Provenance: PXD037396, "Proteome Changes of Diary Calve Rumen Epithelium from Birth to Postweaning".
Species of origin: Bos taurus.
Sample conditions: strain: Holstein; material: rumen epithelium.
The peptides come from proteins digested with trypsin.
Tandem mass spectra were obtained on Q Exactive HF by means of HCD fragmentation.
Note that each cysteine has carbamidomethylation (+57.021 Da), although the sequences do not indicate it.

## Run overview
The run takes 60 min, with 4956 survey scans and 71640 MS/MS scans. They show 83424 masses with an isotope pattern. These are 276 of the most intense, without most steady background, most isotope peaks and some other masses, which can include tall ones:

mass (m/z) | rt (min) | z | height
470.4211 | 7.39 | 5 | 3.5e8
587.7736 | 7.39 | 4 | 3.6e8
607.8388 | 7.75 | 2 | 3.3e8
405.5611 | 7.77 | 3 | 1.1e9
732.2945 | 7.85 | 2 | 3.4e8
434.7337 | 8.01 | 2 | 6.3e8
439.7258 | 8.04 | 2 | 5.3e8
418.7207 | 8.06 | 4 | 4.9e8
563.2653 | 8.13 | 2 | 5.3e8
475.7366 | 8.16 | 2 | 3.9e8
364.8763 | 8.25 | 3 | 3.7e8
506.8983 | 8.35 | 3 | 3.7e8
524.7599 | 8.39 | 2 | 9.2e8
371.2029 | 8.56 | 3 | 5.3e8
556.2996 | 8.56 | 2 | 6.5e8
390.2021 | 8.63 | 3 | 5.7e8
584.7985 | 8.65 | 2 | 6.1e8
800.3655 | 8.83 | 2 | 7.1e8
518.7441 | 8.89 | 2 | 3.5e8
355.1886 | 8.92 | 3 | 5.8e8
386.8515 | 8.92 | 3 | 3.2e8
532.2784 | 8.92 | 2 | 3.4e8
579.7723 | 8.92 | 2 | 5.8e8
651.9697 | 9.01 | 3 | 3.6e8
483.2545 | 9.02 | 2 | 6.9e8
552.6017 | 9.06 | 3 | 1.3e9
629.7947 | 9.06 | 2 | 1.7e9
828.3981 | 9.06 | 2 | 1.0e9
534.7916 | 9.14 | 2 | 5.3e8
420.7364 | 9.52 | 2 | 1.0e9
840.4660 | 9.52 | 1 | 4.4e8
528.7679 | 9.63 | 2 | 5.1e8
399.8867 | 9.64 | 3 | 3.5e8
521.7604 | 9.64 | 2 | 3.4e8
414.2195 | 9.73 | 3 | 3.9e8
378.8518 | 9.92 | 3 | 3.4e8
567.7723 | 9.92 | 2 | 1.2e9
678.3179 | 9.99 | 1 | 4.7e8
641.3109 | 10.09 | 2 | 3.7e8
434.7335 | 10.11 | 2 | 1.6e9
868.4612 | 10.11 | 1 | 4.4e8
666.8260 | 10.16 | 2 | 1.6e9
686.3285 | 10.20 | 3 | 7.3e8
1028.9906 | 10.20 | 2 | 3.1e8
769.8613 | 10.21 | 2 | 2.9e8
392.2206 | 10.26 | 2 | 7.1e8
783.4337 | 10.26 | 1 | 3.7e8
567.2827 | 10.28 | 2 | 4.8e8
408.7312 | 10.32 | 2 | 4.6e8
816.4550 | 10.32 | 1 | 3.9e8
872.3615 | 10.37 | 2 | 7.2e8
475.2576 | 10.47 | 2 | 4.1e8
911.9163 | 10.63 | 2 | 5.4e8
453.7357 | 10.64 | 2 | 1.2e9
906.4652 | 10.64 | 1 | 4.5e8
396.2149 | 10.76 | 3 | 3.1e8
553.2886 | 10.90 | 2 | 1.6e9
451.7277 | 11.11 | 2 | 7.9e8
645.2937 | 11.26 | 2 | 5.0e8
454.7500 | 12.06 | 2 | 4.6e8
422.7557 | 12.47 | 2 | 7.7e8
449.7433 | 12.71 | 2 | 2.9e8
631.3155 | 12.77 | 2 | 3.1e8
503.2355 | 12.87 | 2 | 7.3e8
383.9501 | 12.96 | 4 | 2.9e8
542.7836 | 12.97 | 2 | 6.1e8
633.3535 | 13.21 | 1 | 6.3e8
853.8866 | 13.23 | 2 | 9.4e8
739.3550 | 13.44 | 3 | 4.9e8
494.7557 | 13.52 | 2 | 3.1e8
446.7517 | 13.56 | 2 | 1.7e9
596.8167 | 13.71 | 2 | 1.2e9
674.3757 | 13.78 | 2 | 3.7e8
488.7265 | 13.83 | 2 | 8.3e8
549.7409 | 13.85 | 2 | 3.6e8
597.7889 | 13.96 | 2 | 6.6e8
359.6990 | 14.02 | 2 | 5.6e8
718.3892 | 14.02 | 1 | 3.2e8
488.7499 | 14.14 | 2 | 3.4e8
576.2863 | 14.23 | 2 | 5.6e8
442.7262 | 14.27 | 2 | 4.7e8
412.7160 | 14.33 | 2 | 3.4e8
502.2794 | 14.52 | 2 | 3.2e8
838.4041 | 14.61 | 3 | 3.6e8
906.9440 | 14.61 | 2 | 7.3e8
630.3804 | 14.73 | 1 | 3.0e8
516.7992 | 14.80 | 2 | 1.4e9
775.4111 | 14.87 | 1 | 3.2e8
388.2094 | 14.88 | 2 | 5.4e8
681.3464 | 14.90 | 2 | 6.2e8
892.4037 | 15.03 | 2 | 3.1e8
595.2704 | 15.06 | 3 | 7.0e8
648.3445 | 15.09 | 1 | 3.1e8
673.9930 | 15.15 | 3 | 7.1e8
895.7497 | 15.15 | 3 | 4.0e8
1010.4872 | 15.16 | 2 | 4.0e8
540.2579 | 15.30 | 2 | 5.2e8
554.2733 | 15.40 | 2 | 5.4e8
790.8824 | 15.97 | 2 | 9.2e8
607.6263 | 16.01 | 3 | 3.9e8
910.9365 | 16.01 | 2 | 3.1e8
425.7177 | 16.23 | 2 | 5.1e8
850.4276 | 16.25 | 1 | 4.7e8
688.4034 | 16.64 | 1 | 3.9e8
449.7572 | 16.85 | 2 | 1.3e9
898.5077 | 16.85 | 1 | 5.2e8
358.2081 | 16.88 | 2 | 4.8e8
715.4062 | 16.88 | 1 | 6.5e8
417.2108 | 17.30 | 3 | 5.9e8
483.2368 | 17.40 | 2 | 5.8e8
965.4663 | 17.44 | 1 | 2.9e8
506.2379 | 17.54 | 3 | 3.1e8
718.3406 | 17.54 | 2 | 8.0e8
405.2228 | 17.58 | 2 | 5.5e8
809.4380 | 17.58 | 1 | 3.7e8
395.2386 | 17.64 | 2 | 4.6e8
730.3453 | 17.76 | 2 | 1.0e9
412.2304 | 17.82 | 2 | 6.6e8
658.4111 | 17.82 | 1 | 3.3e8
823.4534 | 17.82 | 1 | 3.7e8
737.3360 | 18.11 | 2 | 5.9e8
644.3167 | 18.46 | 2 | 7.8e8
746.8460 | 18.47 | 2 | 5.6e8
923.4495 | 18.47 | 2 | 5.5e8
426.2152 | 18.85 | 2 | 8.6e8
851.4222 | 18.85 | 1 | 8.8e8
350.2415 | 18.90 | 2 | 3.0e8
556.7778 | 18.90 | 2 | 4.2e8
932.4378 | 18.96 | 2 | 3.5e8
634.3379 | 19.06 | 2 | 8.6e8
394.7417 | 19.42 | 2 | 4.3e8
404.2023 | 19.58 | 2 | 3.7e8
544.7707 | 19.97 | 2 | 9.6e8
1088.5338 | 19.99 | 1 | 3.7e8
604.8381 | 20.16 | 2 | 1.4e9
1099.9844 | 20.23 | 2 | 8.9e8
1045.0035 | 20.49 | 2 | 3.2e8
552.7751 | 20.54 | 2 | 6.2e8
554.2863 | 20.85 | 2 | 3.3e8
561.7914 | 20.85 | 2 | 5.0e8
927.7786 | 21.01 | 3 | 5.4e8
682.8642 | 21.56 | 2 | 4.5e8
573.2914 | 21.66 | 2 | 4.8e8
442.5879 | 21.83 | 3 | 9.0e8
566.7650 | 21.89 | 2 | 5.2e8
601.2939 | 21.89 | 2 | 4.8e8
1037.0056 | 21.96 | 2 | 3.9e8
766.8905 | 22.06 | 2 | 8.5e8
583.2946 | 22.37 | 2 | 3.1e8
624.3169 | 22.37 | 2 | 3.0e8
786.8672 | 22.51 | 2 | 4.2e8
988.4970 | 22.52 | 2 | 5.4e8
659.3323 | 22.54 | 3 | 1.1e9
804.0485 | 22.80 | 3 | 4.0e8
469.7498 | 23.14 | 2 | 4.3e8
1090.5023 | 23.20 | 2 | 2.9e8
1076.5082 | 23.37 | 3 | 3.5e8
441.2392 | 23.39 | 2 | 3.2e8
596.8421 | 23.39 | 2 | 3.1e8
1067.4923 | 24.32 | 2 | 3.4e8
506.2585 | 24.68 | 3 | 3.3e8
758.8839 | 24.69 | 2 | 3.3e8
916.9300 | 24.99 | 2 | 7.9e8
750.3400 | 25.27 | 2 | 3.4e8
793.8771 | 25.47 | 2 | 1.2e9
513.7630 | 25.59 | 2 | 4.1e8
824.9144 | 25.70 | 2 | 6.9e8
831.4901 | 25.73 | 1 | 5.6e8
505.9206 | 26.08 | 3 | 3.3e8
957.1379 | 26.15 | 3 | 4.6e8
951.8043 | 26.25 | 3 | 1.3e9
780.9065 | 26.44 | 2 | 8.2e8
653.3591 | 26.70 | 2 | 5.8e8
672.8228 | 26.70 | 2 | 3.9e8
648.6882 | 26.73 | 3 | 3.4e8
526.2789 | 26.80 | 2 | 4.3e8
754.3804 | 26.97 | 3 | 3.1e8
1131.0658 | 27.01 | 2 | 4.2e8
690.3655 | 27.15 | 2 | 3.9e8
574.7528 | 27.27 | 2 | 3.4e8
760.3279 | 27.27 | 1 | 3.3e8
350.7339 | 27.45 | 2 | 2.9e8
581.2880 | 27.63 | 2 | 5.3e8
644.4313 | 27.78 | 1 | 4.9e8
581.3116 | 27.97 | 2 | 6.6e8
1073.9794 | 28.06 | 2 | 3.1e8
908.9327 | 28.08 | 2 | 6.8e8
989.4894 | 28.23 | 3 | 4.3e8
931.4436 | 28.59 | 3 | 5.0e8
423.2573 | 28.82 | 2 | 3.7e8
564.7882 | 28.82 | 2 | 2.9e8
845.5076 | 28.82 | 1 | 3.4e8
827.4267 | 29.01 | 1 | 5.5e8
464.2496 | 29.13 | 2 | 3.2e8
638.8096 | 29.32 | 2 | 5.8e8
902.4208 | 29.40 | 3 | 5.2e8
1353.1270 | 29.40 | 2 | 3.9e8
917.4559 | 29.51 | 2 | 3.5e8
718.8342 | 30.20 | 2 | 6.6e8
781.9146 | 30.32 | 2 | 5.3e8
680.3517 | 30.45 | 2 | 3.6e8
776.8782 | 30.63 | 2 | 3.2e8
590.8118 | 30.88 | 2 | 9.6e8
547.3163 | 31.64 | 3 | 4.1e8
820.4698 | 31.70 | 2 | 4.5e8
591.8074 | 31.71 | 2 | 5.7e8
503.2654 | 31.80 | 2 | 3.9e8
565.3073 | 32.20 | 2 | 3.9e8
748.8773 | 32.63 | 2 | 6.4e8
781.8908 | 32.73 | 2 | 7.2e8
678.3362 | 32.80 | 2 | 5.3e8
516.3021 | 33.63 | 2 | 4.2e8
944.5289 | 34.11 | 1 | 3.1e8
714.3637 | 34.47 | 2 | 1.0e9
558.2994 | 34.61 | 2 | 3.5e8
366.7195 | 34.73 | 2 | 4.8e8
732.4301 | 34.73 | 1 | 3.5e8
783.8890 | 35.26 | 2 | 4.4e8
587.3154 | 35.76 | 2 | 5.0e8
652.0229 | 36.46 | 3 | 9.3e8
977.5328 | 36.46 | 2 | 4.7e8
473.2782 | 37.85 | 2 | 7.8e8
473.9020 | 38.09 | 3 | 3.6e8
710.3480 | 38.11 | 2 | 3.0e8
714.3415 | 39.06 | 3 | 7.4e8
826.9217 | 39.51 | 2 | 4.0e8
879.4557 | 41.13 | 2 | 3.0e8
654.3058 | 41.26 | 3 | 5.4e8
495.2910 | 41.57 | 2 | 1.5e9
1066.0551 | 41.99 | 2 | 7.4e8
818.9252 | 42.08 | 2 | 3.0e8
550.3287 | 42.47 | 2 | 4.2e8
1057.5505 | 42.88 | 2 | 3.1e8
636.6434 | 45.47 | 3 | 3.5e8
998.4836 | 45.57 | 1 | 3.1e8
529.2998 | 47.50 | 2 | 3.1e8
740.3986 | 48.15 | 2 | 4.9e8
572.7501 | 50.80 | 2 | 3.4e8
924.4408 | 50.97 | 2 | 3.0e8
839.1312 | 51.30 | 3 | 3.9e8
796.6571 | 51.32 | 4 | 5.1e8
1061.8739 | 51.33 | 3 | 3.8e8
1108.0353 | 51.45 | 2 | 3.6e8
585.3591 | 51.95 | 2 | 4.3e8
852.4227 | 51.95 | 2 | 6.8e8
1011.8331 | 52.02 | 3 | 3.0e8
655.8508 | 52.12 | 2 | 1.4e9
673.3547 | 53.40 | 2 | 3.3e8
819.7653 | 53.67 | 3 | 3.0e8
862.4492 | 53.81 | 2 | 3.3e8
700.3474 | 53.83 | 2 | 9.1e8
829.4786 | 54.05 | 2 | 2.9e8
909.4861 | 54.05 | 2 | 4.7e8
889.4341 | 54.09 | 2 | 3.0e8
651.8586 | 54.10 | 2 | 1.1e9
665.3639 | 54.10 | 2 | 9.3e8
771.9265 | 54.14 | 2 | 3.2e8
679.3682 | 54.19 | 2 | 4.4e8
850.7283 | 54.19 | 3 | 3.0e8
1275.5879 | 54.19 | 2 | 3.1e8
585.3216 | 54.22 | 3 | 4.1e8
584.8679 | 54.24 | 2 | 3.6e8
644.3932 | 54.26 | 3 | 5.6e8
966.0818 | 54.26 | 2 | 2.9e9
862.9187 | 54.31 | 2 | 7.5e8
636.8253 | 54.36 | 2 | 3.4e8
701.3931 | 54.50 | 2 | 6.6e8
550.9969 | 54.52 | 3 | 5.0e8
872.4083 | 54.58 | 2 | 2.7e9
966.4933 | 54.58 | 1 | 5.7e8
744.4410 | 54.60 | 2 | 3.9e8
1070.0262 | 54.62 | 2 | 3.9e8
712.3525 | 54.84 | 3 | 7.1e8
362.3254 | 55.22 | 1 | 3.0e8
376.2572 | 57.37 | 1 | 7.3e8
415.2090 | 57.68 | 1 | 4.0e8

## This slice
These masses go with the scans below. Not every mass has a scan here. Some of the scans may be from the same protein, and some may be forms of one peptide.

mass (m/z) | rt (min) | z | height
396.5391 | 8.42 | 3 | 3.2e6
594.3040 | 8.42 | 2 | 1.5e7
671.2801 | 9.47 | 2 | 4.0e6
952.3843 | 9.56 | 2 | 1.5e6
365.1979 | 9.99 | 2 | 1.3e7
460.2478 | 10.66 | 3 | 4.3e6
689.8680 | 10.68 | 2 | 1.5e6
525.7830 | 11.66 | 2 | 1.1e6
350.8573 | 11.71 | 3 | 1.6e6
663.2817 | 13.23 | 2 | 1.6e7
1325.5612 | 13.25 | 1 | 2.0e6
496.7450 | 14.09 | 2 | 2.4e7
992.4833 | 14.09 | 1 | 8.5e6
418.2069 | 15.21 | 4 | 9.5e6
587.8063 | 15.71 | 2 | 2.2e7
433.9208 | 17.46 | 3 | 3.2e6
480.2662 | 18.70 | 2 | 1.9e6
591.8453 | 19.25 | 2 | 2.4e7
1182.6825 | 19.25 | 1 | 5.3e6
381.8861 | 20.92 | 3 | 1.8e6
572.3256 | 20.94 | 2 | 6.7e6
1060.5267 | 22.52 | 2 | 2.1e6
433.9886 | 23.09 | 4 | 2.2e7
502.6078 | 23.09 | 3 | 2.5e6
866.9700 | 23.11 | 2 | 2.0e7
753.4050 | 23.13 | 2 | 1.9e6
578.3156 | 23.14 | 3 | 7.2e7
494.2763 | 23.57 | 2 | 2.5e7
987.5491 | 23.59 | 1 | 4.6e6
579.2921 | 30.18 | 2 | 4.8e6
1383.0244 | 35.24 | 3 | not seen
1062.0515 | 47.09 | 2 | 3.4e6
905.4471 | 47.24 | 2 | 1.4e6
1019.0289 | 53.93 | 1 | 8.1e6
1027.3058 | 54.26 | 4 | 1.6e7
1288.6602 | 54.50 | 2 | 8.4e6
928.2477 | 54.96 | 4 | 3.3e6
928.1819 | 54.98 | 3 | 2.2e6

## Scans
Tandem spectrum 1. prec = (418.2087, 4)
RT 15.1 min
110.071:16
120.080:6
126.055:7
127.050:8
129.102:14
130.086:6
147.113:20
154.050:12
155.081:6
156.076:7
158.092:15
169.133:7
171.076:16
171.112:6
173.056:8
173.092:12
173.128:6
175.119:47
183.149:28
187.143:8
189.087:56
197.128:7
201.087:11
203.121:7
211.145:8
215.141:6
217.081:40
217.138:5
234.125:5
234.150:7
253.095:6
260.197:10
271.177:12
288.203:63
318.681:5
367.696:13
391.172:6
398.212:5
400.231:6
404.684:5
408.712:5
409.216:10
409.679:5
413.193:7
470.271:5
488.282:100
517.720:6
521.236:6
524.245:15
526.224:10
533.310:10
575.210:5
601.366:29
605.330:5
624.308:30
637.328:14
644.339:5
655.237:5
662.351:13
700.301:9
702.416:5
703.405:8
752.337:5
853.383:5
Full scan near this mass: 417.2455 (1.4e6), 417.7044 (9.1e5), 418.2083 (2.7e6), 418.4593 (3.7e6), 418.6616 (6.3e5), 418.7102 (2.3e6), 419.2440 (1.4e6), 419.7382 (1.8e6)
Ranked matches:
* SEADHDKNATIAELR (99%)
From: Desmoplakin (DSP, E1BKT9)
Annotated peaks: y1 175.119, y2 288.203, y4 488.282, y5 601.366, y6 702.416, b2 217.081, b6 655.237, y1-NH3 158.092, y2-NH3 271.177, y4-H2O 470.271, b10-H2O²⁺ 526.224, a2 189.087, int AT-H2O 155.081, int AT 173.092, int TI-CO 187.143, int TI-H2O 197.128, int EA 201.087, int TI 215.141, int DH 253.095, H immonium 110.071

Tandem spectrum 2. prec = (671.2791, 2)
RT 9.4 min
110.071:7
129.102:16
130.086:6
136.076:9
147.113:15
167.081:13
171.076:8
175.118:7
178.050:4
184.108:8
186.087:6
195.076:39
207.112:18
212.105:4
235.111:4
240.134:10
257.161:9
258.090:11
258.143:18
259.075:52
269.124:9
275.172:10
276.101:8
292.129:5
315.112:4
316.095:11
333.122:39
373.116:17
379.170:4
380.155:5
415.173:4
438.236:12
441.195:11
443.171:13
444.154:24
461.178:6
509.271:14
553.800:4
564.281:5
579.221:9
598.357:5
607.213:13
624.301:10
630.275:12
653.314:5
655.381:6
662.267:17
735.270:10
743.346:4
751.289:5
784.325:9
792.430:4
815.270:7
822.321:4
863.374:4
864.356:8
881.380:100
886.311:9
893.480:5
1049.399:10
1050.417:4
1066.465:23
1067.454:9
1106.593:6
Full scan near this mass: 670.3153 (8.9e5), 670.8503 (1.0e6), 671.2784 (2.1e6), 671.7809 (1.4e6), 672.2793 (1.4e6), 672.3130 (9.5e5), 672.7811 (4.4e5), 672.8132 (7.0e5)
Ranked matches:
* QM[Oxidation]GQPCDAYQK (99%)
From: Desmoplakin (DSP, E1BKT9)
Annotated peaks: y1 147.113, y2 275.172, y3 438.236, y4 509.271, y5 624.301, y6 784.325, y7 881.380, y7²⁺ 441.195, y9 1066.465, b2 276.101, b3 333.122, b4 461.178, y1-H2O 129.102, y1-NH3 130.086, y2-H2O 257.161, y2-NH3 258.143, y7-H2O 863.374, y7-NH3 864.356, b2-CH4SO 212.105, b2-H2O 258.090, b2-NH3 259.075, b3-CH4SO 269.124, b3-H2O 315.112, b3-NH3 316.095, b4-H2O 443.171, b4-NH3 444.154, b7-H2O 815.270, b8-H2O 886.311, b9-H2O 1049.399, precursor-H2O²⁺ 662.267, int GQ 186.087, int YQ 292.129, int PCD 373.116, Y immonium 136.076

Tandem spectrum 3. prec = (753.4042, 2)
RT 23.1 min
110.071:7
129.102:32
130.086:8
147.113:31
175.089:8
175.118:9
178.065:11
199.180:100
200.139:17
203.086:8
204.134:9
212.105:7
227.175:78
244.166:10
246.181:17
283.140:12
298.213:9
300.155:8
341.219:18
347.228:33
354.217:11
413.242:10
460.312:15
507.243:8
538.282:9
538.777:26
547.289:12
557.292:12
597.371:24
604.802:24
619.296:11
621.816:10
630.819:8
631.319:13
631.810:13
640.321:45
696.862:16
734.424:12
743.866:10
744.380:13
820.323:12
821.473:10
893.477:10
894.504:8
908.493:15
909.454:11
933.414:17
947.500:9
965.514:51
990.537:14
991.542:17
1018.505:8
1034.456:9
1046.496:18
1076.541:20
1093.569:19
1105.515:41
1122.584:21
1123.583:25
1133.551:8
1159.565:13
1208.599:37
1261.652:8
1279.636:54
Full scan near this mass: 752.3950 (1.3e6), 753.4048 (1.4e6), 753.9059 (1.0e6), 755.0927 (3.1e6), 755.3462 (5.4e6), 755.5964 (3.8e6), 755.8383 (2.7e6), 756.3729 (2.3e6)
Ranked matches:
* LLADQGSSHHITVK (99%)
From: Desmoplakin (DSP, E1BKT9)
Annotated peaks: y1 147.113, y2 246.181, y3 347.228, y4 460.312, y5 597.371, y6 734.424, y7 821.473, y8 908.493, y9 965.514, y10 1093.569, y10²⁺ 547.289, y11 1208.599, y11²⁺ 604.802, y12 1279.636, y12²⁺ 640.321, y13²⁺ 696.862, b2 227.175, b3 298.213, b4 413.242, b10 1046.496, b12²⁺ 630.819, y1-H2O 129.102, y1-NH3 130.086, y9-H2O 947.500, y10-NH3 1076.541, y10-H2O²⁺ 538.282, y10-NH3²⁺ 538.777, y12-H2O²⁺ 631.319, y12-NH3²⁺ 631.810, b12-H2O²⁺ 621.816, a2 199.180, a10 1018.505, int LAD 300.155, H immonium 110.071

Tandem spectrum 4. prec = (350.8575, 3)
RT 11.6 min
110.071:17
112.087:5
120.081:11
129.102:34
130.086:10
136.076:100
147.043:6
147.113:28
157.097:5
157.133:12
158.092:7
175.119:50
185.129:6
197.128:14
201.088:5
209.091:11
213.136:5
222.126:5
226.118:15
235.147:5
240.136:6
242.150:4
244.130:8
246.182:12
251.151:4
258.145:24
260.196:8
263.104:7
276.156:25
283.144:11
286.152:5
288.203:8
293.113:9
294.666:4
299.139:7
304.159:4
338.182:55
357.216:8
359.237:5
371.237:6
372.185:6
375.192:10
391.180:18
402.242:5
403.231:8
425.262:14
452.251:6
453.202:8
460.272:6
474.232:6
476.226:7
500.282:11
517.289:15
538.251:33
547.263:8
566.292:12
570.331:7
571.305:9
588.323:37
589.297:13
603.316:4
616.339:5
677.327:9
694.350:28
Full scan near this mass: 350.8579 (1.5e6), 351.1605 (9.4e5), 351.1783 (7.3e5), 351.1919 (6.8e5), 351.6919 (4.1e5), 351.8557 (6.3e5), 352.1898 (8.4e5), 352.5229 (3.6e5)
Ranked matches:
* IDKQIDYR (98%)
From: Desmoplakin (DSP, E1BKT9)
Annotated peaks: y1 175.119, y2 338.182, y4 566.292, y5 694.350, b3 357.216, y1-NH3 158.092, y5-NH3 677.327, int DKQ 372.185, R-NH3 immonium 112.087, Y immonium 136.076

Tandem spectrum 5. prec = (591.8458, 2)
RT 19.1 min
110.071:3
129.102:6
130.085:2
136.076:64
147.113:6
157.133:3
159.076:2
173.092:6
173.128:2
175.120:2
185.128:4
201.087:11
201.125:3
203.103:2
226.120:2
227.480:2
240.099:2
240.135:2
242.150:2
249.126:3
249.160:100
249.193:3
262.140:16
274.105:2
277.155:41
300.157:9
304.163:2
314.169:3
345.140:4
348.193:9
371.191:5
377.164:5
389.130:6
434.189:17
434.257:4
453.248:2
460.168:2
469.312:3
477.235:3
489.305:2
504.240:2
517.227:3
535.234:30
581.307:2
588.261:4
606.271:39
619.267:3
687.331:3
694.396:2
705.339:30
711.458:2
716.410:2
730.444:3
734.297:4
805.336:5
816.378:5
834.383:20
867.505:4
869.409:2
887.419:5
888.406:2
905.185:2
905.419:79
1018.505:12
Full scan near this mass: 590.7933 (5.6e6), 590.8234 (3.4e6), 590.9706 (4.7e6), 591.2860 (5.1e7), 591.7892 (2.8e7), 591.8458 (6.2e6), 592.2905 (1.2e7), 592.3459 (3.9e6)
Ranked matches:
* TTIHQLTLQK (90%)
From: Desmoplakin (DSP, E1BKT9)
Annotated peaks: y1 147.113, y4 489.305, y6 730.444, y7 867.505, y7²⁺ 434.257, b2 203.103, b4 453.248, b5 581.307, b6 694.396, y1-H2O 129.102, y1-NH3 130.085, H immonium 110.071
Probably co-isolated: YLAEVATGDDK, 2+, precursor 591.29. Ions: y2 262.140, b2 277.155, b3 348.193, y4 434.189, b4 477.235, y5 535.234, y6 606.271, y7 705.339, y8 834.383, y9 905.419, y10 1018.505

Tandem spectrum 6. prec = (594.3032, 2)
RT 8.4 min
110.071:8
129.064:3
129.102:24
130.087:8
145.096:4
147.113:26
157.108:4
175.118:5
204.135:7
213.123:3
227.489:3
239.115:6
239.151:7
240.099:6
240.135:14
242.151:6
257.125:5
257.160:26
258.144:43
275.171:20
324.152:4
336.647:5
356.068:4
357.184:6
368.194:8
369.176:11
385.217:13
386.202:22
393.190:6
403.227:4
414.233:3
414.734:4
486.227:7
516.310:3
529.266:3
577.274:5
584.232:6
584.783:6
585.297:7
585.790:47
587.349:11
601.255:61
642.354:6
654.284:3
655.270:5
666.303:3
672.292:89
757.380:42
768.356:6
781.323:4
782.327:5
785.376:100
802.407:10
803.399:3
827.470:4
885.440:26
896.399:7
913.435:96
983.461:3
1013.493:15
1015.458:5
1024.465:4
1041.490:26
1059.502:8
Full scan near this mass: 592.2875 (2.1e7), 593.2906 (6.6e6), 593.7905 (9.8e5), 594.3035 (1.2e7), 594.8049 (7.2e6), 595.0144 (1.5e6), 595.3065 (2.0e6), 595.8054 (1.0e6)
Ranked matches:
* RAEEDALQQK (99%)
From: Desmoplakin (DSP, E1BKT9)
Annotated peaks: y1 147.113, y2 275.171, y3 403.227, y4 516.310, y5 587.349, b3 357.184, b4 486.227, b5 601.255, b6 672.292, b6²⁺ 336.647, b7 785.376, b7²⁺ 393.190, b8 913.435, b9 1041.490, y1-H2O 129.102, y1-NH3 130.087, y2-H2O 257.160, y2-NH3 258.144, y3-H2O 385.217, y3-NH3 386.202, y9-H2O 1013.493, b5-NH3 584.232, b6-H2O 654.284, b6-NH3 655.270, b7-NH3 768.356, b8-NH3 896.399, b9-NH3 1024.465, a7 757.380, a8 885.440, precursor-H2O²⁺ 585.297, precursor-NH3²⁺ 585.790, int LQ 242.151, int QQ 257.125

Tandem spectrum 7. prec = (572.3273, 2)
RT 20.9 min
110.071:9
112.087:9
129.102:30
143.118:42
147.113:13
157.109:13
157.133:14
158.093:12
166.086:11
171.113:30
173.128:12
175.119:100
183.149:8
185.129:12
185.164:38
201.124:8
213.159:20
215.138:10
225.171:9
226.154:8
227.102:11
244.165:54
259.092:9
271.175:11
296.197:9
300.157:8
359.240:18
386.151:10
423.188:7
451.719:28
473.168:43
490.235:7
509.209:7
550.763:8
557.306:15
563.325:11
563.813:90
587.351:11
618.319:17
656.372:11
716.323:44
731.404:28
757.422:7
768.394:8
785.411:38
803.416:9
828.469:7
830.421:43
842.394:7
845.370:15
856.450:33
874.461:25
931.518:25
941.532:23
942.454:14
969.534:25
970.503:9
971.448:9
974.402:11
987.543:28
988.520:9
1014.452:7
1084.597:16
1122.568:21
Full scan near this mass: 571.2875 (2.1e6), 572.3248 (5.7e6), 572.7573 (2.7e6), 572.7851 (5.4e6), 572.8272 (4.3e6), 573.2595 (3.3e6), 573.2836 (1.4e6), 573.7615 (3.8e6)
Ranked matches:
* RLASEVEALR (99%)
From: Desmoplakin (DSP, E1BKT9)
Annotated peaks: y1 175.119, y3 359.240, y5 587.351, y7 803.416, y8 874.461, y9 987.543, b5 557.306, b6 656.372, b7 785.411, b8 856.450, b9 969.534, y1-H2O 157.109, y1-NH3 158.093, y2-NH3 271.175, b7-NH3 768.394, a7 757.422, precursor-H2O²⁺ 563.325, precursor-NH3²⁺ 563.813, R-NH3 immonium 112.087
Probably co-isolated: GLEEPEMDPK, 2+, precursor 572.76. Ions: y1 147.113, b2 171.113, y2 244.165, b3 300.157, y4 490.235, y6 716.323, y7 845.370

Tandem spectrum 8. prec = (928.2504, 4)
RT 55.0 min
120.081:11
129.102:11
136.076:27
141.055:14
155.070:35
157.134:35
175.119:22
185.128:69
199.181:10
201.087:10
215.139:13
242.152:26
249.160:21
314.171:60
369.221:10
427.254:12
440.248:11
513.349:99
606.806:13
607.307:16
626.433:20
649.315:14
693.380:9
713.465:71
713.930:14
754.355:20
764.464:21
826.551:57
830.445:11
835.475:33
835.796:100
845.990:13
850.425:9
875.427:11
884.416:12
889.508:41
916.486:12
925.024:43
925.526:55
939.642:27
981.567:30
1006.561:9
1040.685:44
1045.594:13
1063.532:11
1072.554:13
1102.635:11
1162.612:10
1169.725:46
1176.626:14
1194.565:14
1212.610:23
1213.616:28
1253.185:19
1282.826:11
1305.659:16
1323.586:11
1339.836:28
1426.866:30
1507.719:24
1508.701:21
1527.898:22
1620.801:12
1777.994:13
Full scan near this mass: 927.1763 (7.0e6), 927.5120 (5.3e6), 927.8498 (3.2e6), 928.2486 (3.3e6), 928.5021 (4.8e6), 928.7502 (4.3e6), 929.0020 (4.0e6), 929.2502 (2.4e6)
Ranked matches:
* IAELCANSIKDYELQLASYTSGLETLLSIPIKR (99%)
From: Desmoplakin (DSP, E1BKT9)
Annotated peaks: y1 175.119, y4 513.349, y5 626.433, y6 713.465, y7 826.551, y8 939.642, y9 1040.685, y10 1169.725, y11 1282.826, y12 1339.836, y13 1426.866, y13²⁺ 713.930, y14 1527.898, y14²⁺ 764.464, y15²⁺ 845.990, y16 1777.994, y16²⁺ 889.508, y17²⁺ 925.024, y18²⁺ 981.567, y19²⁺ 1045.594, b2 185.128, b3 314.171, b4 427.254, b13 1507.719, b13²⁺ 754.355, b14 1620.801, a2 157.134, int AE 201.087, int TL 215.139, int LQ 242.152, Y immonium 136.076, y17²⁺ 13C 925.526

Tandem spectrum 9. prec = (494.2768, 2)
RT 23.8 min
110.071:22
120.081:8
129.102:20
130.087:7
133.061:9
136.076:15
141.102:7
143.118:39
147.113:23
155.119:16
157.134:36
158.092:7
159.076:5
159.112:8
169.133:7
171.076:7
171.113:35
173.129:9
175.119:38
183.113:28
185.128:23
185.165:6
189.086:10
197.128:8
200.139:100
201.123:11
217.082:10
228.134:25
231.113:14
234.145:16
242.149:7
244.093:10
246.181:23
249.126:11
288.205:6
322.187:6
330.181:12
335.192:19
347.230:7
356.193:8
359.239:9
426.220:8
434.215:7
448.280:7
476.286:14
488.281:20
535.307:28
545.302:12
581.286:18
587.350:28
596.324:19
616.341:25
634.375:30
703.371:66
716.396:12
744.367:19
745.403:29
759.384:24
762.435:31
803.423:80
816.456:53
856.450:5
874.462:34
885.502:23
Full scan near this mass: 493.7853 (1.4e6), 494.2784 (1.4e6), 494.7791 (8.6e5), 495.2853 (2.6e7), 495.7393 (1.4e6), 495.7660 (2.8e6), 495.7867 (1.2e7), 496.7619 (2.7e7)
Relative to scan 7, this peptide measures about 156.10 Da lighter. Recurring here: that scan's y1, y3, y5, y7 and y8.
Ranked matches:
* LASEVEALR (99%)
From: Desmoplakin (DSP, E1BKT9)
Annotated peaks: y1 175.119, y2 288.205, y3 359.239, y4 488.281, y5 587.350, y6 716.396, y7 803.423, y8 874.462, b2 185.128, y1-NH3 158.092, y8-H2O 856.450, a2 157.134

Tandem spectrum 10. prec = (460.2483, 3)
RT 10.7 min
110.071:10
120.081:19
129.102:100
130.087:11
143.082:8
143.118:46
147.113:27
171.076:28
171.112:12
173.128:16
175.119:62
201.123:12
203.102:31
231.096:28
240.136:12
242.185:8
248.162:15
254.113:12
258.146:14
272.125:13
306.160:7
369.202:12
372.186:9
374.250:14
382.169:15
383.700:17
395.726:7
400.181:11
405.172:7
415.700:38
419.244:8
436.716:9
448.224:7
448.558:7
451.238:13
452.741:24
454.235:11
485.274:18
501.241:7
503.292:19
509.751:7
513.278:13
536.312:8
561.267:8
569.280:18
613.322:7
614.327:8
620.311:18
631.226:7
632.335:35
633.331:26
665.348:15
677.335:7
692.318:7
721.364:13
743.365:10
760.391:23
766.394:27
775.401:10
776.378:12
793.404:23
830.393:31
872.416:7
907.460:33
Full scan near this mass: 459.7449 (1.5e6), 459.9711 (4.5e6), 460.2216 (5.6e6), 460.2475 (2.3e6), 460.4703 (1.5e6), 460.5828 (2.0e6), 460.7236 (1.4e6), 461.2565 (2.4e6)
Ranked matches:
* LKTEFQEEAKR (99%)
From: Desmoplakin (DSP, E1BKT9)
Annotated peaks: y1 175.119, y3 374.250, y4 503.292, y5 632.335, y6 760.391, y7 907.460, y7²⁺ 454.235, y9²⁺ 569.280, y10²⁺ 633.331, b2 242.185, y5-H2O 614.327, y6-NH3 743.365, y6-NH3²⁺ 372.186, y8-H2O²⁺ 509.751, F immonium 120.081

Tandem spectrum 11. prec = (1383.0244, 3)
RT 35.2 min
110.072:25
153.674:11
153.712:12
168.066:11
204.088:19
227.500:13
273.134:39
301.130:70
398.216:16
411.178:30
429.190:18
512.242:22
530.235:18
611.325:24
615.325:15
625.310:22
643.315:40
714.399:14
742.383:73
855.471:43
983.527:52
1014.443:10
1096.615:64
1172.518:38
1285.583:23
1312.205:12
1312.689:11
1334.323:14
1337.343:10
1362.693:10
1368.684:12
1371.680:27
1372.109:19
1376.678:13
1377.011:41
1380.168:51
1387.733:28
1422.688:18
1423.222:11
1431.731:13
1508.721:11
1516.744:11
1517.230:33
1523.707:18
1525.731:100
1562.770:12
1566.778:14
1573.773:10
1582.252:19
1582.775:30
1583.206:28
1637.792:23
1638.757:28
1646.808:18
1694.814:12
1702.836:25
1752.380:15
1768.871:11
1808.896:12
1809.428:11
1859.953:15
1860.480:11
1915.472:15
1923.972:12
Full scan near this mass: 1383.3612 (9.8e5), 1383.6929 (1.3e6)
Ranked matches:
* HYQTLVIQLPGHPQHQTVTTTEITHLGTCQDVNHNK isolated at M+1 (90%)
From: Desmoplakin (DSP, E1BKT9)
Annotated peaks: y3 398.216, y5 611.325, y8 1014.443, y10 1172.518, y11 1285.583, y13 1523.707, y24²⁺ 1380.168, y27²⁺ 1525.731, y28²⁺ 1582.252, y30²⁺ 1702.836, y31²⁺ 1752.380, y32²⁺ 1808.896, b2 301.130, b3 429.190, b4 530.235, b5 643.315, b6 742.383, b7 855.471, b8 983.527, b9 1096.615, b12 1387.733, b23²⁺ 1312.205, b24²⁺ 1362.693, b29²⁺ 1646.808, y27-H2O²⁺ 1516.744, y27-NH3²⁺ 1517.230, y28-NH3²⁺ 1573.773, y29-NH3²⁺ 1637.792, b3-H2O 411.178, b5-H2O 625.310, b16-H2O 1859.953, b32-NH3²⁺ 1809.428, a2 273.134, a5 615.325, precursor-H2O³⁺ 1376.678, precursor-NH3³⁺ 1377.011, H immonium 110.072

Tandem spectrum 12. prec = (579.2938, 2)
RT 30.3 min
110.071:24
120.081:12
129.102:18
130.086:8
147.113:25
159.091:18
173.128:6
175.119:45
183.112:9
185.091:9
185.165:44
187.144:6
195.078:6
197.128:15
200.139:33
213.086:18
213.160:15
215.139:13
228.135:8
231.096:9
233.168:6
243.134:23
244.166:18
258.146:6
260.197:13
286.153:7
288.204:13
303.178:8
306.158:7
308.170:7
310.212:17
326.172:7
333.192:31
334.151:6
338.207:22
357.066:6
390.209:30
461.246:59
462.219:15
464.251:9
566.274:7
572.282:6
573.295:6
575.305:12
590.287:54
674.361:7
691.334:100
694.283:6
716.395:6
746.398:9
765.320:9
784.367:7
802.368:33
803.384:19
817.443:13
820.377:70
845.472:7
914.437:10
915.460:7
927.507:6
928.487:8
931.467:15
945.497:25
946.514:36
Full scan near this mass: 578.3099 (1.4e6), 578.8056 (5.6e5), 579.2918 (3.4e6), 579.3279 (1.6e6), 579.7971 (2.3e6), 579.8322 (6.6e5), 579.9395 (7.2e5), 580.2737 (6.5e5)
Ranked matches:
* [Gln->pyro-Glu]-QLIETEASQR (99%)
From: Desmoplakin (DSP, E1BKT9)
Annotated peaks: y1 175.119, y2 303.178, y3 390.209, y4 461.246, y5 590.287, y6 691.334, y7 820.377, b3 338.207, y2-NH3 286.153, y5-H2O 572.282, y7-H2O 802.368, y8-H2O 915.460, a2 197.128, a3 310.212, int ET-H2O 213.086, int IE-CO 215.139, int ET 231.096, int IE 243.134

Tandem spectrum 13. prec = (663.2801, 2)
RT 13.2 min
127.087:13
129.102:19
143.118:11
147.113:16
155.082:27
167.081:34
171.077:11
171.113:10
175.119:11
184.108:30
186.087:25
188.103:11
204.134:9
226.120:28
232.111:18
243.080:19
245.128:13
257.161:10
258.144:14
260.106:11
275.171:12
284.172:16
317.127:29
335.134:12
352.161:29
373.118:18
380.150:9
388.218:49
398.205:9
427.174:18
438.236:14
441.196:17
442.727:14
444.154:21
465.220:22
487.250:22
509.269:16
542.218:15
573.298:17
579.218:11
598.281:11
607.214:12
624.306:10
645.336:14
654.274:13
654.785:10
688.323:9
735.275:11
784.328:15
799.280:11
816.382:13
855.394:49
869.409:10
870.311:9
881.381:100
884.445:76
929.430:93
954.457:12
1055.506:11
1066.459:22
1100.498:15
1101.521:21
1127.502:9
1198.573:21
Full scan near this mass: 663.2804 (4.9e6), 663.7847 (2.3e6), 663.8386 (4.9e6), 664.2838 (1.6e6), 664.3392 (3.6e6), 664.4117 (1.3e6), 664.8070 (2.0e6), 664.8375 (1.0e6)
Compared with scan 2, the neutral mass is about 16.00 Da lighter. Shared peaks include that scan's y1, y2, y3, y4, y6, y7, y7²⁺ and y9. Moved by the same mass: scan 2's b2 to 260.106, b3 to 317.127.
Ranked matches:
* QMGQPCDAYQK (99%)
From: Desmoplakin (DSP, E1BKT9)
Annotated peaks: y1 147.113, y2 275.171, y3 438.236, y4 509.269, y6 784.328, y7 881.381, y7²⁺ 441.196, y9 1066.459, b2 260.106, b3 317.127, y1-H2O 129.102, y2-H2O 257.161, y2-NH3 258.144, b2-NH3 243.080, b4-H2O 427.174, b7-H2O 799.280, a2 232.111, precursor-H2O²⁺ 654.274, int PCD 373.118, int PCDA 444.154, int PCDAY 607.214, int PCDAYQ 735.275

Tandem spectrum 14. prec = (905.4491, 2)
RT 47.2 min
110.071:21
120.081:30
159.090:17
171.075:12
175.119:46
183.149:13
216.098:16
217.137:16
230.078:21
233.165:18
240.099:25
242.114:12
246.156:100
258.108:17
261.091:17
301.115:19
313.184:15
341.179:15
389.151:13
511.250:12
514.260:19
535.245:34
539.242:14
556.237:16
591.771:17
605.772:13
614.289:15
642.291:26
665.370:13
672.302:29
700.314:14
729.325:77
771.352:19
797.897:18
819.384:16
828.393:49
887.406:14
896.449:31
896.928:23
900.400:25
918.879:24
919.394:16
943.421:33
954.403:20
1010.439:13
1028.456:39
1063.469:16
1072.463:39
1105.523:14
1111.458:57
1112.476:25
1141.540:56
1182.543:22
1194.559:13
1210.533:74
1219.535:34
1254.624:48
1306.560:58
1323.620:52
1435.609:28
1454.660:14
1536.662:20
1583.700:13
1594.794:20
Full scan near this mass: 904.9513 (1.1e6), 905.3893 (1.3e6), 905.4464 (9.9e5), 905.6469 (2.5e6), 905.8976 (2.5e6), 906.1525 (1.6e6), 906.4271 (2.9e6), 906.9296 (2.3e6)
Ranked matches:
* QSPSGVILQEAADMHAR (99%)
From: Desmoplakin (DSP, E1BKT9)
Annotated peaks: y1 175.119, y2 246.156, y4 514.260, y6 700.314, y7 771.352, y8 900.400, y9 1028.456, y10 1141.540, y11 1254.624, y15 1594.794, y15²⁺ 797.897, b2 216.098, y9-H2O 1010.439, b6-NH3 539.242, precursor-H2O²⁺ 896.449, precursor-NH3²⁺ 896.928, int PSG 242.114, int AAD 258.108, int PSGV 341.179, int AADM 389.151, H immonium 110.071

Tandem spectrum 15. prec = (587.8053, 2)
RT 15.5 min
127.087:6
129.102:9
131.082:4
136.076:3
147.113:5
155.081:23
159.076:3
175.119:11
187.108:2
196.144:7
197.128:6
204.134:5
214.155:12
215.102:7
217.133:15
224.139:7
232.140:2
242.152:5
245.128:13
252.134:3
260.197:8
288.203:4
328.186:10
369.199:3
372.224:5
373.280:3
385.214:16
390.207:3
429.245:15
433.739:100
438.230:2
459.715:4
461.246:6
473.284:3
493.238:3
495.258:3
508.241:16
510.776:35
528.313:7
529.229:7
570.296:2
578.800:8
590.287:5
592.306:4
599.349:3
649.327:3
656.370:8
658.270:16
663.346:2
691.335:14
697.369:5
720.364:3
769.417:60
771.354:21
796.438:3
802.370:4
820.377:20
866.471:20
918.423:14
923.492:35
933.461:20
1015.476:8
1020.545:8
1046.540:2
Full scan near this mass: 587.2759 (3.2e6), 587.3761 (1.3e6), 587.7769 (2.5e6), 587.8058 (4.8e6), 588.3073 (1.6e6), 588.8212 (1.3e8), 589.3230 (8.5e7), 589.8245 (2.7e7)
Against scan 12, the neutral mass is about 17.02 Da heavier. Shared peaks include that scan's y1, y3, y4, y5, y6 and y7.
Ranked matches:
* QLIETEASQR (99%)
From: Desmoplakin (DSP, E1BKT9)
Annotated peaks: y1 175.119, y3 390.207, y4 461.246, y5 590.287, y6 691.335, y7 820.377, y8 933.461, y9 1046.540, b2 242.152, y7-H2O 802.370, b2-H2O 224.139, a2 214.155, precursor-H2O²⁺ 578.800

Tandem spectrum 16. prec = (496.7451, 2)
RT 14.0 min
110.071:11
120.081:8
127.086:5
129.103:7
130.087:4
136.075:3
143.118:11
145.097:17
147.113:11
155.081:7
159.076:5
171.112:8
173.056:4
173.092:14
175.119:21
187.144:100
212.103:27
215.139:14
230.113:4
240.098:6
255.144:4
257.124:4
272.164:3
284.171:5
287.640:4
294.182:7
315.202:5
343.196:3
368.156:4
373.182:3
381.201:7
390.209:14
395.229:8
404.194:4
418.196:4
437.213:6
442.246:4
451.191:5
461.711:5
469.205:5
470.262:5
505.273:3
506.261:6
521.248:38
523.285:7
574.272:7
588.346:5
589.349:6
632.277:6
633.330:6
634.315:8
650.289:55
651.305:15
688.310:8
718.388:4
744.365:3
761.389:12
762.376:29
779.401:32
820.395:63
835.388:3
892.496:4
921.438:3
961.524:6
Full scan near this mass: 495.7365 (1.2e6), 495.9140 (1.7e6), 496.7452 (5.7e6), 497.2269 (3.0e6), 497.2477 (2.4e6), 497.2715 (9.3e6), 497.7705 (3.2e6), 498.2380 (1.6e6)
Ranked matches:
* ATGLEMSQR (99%)
From: Desmoplakin (DSP, E1BKT9)
Annotated peaks: y1 175.119, y3 390.209, y4 521.248, y5 650.289, y7 820.395, y8 921.438, b2 173.092, b3 230.113, b4 343.196, y3-NH3 373.182, y5-H2O 632.277, b2-H2O 155.081, b3-H2O 212.103, a2 145.097, a4 315.202

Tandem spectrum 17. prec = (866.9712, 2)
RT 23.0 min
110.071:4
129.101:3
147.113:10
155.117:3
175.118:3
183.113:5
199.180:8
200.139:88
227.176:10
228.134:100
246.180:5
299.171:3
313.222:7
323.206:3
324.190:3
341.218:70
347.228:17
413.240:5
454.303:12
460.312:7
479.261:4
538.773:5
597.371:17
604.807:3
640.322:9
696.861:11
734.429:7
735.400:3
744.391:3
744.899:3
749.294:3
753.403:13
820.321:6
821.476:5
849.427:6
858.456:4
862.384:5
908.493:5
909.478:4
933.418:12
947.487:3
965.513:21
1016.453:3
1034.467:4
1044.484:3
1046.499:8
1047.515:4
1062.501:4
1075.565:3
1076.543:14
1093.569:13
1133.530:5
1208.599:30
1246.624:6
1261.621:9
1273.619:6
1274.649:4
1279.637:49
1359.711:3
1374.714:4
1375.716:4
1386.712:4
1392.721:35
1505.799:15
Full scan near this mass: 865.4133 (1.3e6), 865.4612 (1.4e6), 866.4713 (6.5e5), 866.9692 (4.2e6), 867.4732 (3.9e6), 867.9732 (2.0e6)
Compared with scan 3, the neutral mass is about 227.13 Da heavier. The two peak together, so the shorter may have broken off the longer in the ion source. Shared peaks include that scan's y8, y9, y10, y11, y11²⁺, y12, y12²⁺ and y13²⁺. Moved by the same mass: that scan's b2 to 454.303 (b4 here), b10 to 1273.619 (b12 here).
Ranked matches:
* NILLADQGSSHHITVK (99%)
From: Desmoplakin (DSP, E1BKT9)
Annotated peaks: y1 147.113, y2 246.180, y3 347.228, y4 460.312, y5 597.371, y6 734.429, y8 908.493, y9 965.513, y10 1093.569, y11 1208.599, y11²⁺ 604.807, y12 1279.637, y12²⁺ 640.322, y13 1392.721, y13²⁺ 696.861, y14 1505.799, y14²⁺ 753.403, b2 228.134, b3 341.218, b4 454.303, b12 1273.619, b13 1386.712, y1-H2O 129.101, y10-H2O 1075.565, y10-NH3 1076.543, y10-NH3²⁺ 538.773, y12-H2O 1261.621, y13-H2O 1374.714, y14-NH3²⁺ 744.899, b3-H2O 323.206, b3-NH3 324.190, a2 200.139, a3 313.222, precursor-NH3²⁺ 858.456, int IL-CO 199.180, int IL 227.176, int LLAD 413.240, H immonium 110.071, y13-H2O 13C 1375.716

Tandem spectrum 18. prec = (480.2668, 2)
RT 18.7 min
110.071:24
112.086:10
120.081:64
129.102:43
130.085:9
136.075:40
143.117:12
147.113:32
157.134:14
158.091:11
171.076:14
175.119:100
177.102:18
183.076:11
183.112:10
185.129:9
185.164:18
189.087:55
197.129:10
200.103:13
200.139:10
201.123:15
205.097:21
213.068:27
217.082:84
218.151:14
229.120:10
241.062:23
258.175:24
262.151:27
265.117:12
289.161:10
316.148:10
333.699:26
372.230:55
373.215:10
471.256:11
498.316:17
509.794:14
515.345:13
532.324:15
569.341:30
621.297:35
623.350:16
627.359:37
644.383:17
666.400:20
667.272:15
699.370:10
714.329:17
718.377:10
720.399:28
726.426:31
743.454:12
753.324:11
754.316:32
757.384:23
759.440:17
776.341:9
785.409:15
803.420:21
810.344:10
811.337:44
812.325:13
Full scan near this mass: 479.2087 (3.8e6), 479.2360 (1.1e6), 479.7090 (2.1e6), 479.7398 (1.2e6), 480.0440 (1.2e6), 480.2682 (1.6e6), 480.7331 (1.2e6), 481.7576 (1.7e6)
Ranked matches:
* SEVEALRR (90%)
From: Desmoplakin (DSP, E1BKT9)
Annotated peaks: y1 175.119, y4 515.345, y4²⁺ 258.175, y5 644.383, y6 743.454, y6²⁺ 372.230, b2 217.082, b3 316.148, b7 785.409, y1-NH3 158.091, y4-NH3 498.316, y5-NH3 627.359, y6-NH3 726.426, a2 189.087, precursor-H2O²⁺ 471.256, R-NH3 immonium 112.086

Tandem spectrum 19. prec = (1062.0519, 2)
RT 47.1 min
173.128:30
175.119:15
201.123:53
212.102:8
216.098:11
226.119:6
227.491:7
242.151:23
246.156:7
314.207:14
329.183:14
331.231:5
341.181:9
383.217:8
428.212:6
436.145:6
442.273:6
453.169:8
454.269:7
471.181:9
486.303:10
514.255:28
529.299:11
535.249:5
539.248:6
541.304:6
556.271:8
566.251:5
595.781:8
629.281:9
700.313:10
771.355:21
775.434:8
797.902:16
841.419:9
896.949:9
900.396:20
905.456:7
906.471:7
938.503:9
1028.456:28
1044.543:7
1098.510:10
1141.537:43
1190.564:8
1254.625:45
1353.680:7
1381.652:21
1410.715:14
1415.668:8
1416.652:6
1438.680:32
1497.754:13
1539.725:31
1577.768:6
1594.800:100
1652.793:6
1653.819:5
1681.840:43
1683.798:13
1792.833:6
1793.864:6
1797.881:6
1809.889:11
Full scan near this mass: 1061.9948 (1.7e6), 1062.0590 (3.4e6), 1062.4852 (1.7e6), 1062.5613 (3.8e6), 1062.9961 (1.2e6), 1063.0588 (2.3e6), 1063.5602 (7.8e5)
Relative to scan 14, this peptide measures about 313.21 Da heavier. The peaks in common include scan 14's y6, y7, y8, y9, y10, y11, y15 and y15²⁺. Shifted by that mass: scan 14's b2 to 529.299 (b5 here).
Ranked matches:
* TVIQSPSGVILQEAADMHAR (99%)
From: Desmoplakin (DSP, E1BKT9)
Annotated peaks: y1 175.119, y2 246.156, y3 383.217, y4 514.255, y5 629.281, y6 700.313, y7 771.355, y8 900.396, y9 1028.456, y10 1141.537, y11 1254.625, y12 1353.680, y13 1410.715, y14 1497.754, y15 1594.800, y15²⁺ 797.902, y16 1681.840, y16²⁺ 841.419, y17 1809.889, y17²⁺ 905.456, b2 201.123, b3 314.207, b5 529.299, y15-NH3 1577.768, a2 173.128, int QS 216.098, int IQ 242.151, int IQS 329.183, int PSGV 341.181, int PSGVI 454.269

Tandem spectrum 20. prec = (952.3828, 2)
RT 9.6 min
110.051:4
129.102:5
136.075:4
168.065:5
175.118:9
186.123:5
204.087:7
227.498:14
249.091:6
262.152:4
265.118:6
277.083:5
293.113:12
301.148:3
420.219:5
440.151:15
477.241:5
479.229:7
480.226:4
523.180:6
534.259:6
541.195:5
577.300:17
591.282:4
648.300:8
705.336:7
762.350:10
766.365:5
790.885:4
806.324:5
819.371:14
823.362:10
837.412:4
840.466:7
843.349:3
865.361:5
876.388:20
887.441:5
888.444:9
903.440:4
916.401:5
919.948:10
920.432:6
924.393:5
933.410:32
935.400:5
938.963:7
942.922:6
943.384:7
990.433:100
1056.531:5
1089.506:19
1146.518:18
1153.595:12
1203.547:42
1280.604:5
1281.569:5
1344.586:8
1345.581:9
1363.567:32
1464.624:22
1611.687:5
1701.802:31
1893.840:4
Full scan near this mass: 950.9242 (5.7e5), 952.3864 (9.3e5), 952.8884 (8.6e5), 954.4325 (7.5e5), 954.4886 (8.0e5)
Ranked matches:
* YEM[Oxidation]TCGGVGGGGGGGGGGGTSR (99%)
From: Desmoplakin (DSP, E1BKT9)
Annotated peaks: y1 175.118, y2 262.152, y4 420.219, y5 477.241, y6 534.259, y7 591.282, y8 648.300, y9 705.336, y10 762.350, y11 819.371, y12 876.388, y13 933.410, y14 990.433, y15 1089.506, y16 1146.518, y17 1203.547, y18 1363.567, y19 1464.624, y20 1611.687, y20²⁺ 806.324, b2 293.113, b3 440.151, b4 541.195, y13-NH3 916.401, y18-H2O 1345.581, b4-H2O 523.180, a2 265.118, precursor-H2O²⁺ 943.384, int M[Oxidation]T 249.091, int EM[Oxidation] 277.083, Y immonium 136.075

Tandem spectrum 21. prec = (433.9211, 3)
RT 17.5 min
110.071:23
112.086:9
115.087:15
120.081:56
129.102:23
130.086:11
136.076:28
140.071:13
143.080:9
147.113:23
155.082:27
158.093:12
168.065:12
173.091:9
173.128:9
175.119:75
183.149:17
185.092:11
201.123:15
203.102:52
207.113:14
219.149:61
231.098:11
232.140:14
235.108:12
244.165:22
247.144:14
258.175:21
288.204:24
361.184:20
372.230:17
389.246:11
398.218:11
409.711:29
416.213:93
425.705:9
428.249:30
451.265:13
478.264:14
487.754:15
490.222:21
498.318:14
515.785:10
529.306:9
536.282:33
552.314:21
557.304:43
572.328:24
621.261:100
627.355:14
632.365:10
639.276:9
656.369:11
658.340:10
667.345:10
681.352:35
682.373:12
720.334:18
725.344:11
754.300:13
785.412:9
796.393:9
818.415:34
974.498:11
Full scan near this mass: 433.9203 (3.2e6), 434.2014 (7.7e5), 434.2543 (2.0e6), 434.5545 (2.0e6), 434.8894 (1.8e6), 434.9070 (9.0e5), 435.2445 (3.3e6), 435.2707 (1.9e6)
Against scan 7, this peptide measures about 156.10 Da heavier. Shared peaks include scan 7's b5, b6, b7 and y1.
Ranked matches:
* RLASEVEALRR (99%)
From: Desmoplakin (DSP, E1BKT9)
Annotated peaks: y1 175.119, y4²⁺ 258.175, y6²⁺ 372.230, y9²⁺ 515.785, y10²⁺ 572.328, b5 557.304, b6 656.369, b7 785.412, y1-NH3 158.093, y4-NH3 498.318, y5-NH3 627.355, a5 529.306, precursor-NH3³⁺ 428.249, R-NH3 immonium 112.086
Probably co-isolated: TEPGVHEYTIR, 3+, precursor 434.55. Ions: b2 231.098, y2 288.204, y4 552.314, y5 681.352, y6 818.415, y8 974.498

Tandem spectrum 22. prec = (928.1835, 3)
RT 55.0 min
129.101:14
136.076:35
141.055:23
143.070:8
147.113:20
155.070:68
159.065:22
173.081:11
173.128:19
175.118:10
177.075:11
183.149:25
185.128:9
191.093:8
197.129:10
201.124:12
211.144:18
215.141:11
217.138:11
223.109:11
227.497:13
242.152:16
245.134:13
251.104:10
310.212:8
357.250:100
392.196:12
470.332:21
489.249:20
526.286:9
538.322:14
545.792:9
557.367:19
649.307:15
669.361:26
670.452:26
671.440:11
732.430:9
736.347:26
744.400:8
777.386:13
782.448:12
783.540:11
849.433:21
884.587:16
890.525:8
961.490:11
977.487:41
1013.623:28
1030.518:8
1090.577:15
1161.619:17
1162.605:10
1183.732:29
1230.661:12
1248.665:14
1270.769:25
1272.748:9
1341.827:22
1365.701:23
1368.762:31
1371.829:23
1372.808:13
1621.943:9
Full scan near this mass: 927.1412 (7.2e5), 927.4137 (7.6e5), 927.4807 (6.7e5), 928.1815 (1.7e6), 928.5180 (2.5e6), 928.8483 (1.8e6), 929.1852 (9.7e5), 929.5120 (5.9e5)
Ranked matches:
* SIKDYELQLASYTSGLETLLSIPIK (90%)
From: Desmoplakin (DSP, E1BKT9)
Annotated peaks: y1 147.113, y3 357.250, y4 470.332, y5 557.367, y6 670.452, y7 783.540, y8 884.587, y9 1013.623, y11 1183.732, y12 1270.769, y13 1371.829, b2 201.124, b6 736.347, b7 849.433, b8 977.487, b8²⁺ 489.249, b9 1090.577, b9²⁺ 545.792, b10 1161.619, b11 1248.665, y1-H2O 129.101, a2 173.128, int IP-CO 183.149, int LA 185.128, int TL-H2O 197.129, int IP 211.144, int TL 215.141, int SY-CO 223.109, int LQ 242.152, int SY 251.104, Y immonium 136.076

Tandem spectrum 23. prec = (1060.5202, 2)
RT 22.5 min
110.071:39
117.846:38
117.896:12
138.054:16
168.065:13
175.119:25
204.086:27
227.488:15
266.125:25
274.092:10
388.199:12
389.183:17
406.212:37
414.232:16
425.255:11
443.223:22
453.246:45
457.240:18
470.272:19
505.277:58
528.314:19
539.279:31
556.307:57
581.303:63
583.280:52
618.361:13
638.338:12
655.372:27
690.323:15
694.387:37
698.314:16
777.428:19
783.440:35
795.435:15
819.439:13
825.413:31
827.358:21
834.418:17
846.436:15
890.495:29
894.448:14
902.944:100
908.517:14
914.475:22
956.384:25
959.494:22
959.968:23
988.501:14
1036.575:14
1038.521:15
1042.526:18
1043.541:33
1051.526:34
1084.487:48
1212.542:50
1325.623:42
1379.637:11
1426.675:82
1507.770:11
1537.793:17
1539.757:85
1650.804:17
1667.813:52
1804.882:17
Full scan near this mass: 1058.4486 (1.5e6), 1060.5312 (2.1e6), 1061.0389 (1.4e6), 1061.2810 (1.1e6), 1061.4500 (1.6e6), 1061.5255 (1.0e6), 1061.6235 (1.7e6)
Compared with scan 5, this peptide measures about 937.35 Da heavier. Shared peaks include that scan's b4, b5 and b6. Moved by the same mass, divided by the ion's charge: scan 5's y4 to 1426.675 (y12 here), y6 to 1667.813 (y14 here), y7 to 1804.882 (y15 here), y7²⁺ to 902.944 (y15²⁺ here).
Ranked matches:
* TTIHQLTLQKEEDTSGYR (90%)
From: Desmoplakin (DSP, E1BKT9)
Annotated peaks: y1 175.119, y5 583.280, y6 698.314, y7 827.358, y8 956.384, y9 1084.487, y10 1212.542, y11 1325.623, y12 1426.675, y13 1539.757, y14 1667.813, y14²⁺ 834.418, y15 1804.882, y15²⁺ 902.944, y16²⁺ 959.494, b4 453.246, b5 581.303, b6 694.387, b7 795.435, b8 908.517, b9 1036.575, b13 1537.793, y14-NH3 1650.804, y14-H2O²⁺ 825.413, b7-H2O 777.428, b8-H2O 890.495, precursor-H2O²⁺ 1051.526, int HQ 266.125, H immonium 110.071

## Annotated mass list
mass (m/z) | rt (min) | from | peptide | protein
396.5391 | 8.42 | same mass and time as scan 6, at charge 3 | RAEEDALQQK | DSP
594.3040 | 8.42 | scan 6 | RAEEDALQQK | DSP
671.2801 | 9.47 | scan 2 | QM[Oxidation]GQPCDAYQK | DSP
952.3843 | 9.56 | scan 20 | YEM[Oxidation]TCGGVGGGGGGGGGGGTSR | DSP
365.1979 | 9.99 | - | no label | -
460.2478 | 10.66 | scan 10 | LKTEFQEEAKR | DSP
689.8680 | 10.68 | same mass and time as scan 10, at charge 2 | LKTEFQEEAKR | DSP
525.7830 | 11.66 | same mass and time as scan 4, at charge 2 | IDKQIDYR | DSP
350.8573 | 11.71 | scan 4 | IDKQIDYR | DSP
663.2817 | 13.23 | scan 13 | QMGQPCDAYQK | DSP
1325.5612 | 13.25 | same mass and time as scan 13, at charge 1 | QMGQPCDAYQK | DSP
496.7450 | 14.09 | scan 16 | ATGLEMSQR | DSP
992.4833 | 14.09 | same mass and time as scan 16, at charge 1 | ATGLEMSQR | DSP
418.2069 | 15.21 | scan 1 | SEADHDKNATIAELR | DSP
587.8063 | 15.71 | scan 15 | QLIETEASQR | DSP
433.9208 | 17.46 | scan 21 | RLASEVEALRR | DSP
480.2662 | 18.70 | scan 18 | SEVEALRR | DSP
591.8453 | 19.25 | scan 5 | TTIHQLTLQK | DSP
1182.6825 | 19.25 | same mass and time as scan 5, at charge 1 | TTIHQLTLQK | DSP
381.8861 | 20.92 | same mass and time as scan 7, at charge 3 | RLASEVEALR | DSP
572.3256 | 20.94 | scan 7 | RLASEVEALR | DSP
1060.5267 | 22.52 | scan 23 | TTIHQLTLQKEEDTSGYR | DSP
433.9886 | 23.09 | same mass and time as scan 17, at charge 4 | NILLADQGSSHHITVK | DSP
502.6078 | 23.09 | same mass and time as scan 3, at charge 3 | LLADQGSSHHITVK | DSP
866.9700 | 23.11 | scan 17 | NILLADQGSSHHITVK | DSP
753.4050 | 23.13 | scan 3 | LLADQGSSHHITVK | DSP
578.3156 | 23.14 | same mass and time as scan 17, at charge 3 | NILLADQGSSHHITVK | DSP
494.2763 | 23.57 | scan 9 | LASEVEALR | DSP
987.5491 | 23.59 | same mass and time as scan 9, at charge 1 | LASEVEALR | DSP
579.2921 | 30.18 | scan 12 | [Gln->pyro-Glu]-QLIETEASQR | DSP
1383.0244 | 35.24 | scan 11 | HYQTLVIQLPGHPQHQTVTTTEITHLGTCQDVNHNK isolated at M+1 | DSP
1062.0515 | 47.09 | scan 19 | TVIQSPSGVILQEAADMHAR | DSP
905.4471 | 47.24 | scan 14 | QSPSGVILQEAADMHAR | DSP
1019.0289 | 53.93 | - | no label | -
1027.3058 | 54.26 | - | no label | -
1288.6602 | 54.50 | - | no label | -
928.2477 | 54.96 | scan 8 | IAELCANSIKDYELQLASYTSGLETLLSIPIKR | DSP
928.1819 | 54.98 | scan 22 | SIKDYELQLASYTSGLETLLSIPIK | DSP

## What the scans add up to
- Scans 1, 2, 3, 4, 5, 6, 7, 8, 9, 10, 11, 12, 13, 14, 15, 16, 17, 18, 19, 20, 21, 22 and 23: 21 peptides of Desmoplakin (DSP, E1BKT9). These scans cover residues 28-49, 140-150, 628-663, 700-715, 880-887, 960-1012, 1279-1288, 1340-1350, 1385-1402, 1445-1453, 1498-1507, 1666-1676 and 1749-1763 of its 2889 residues.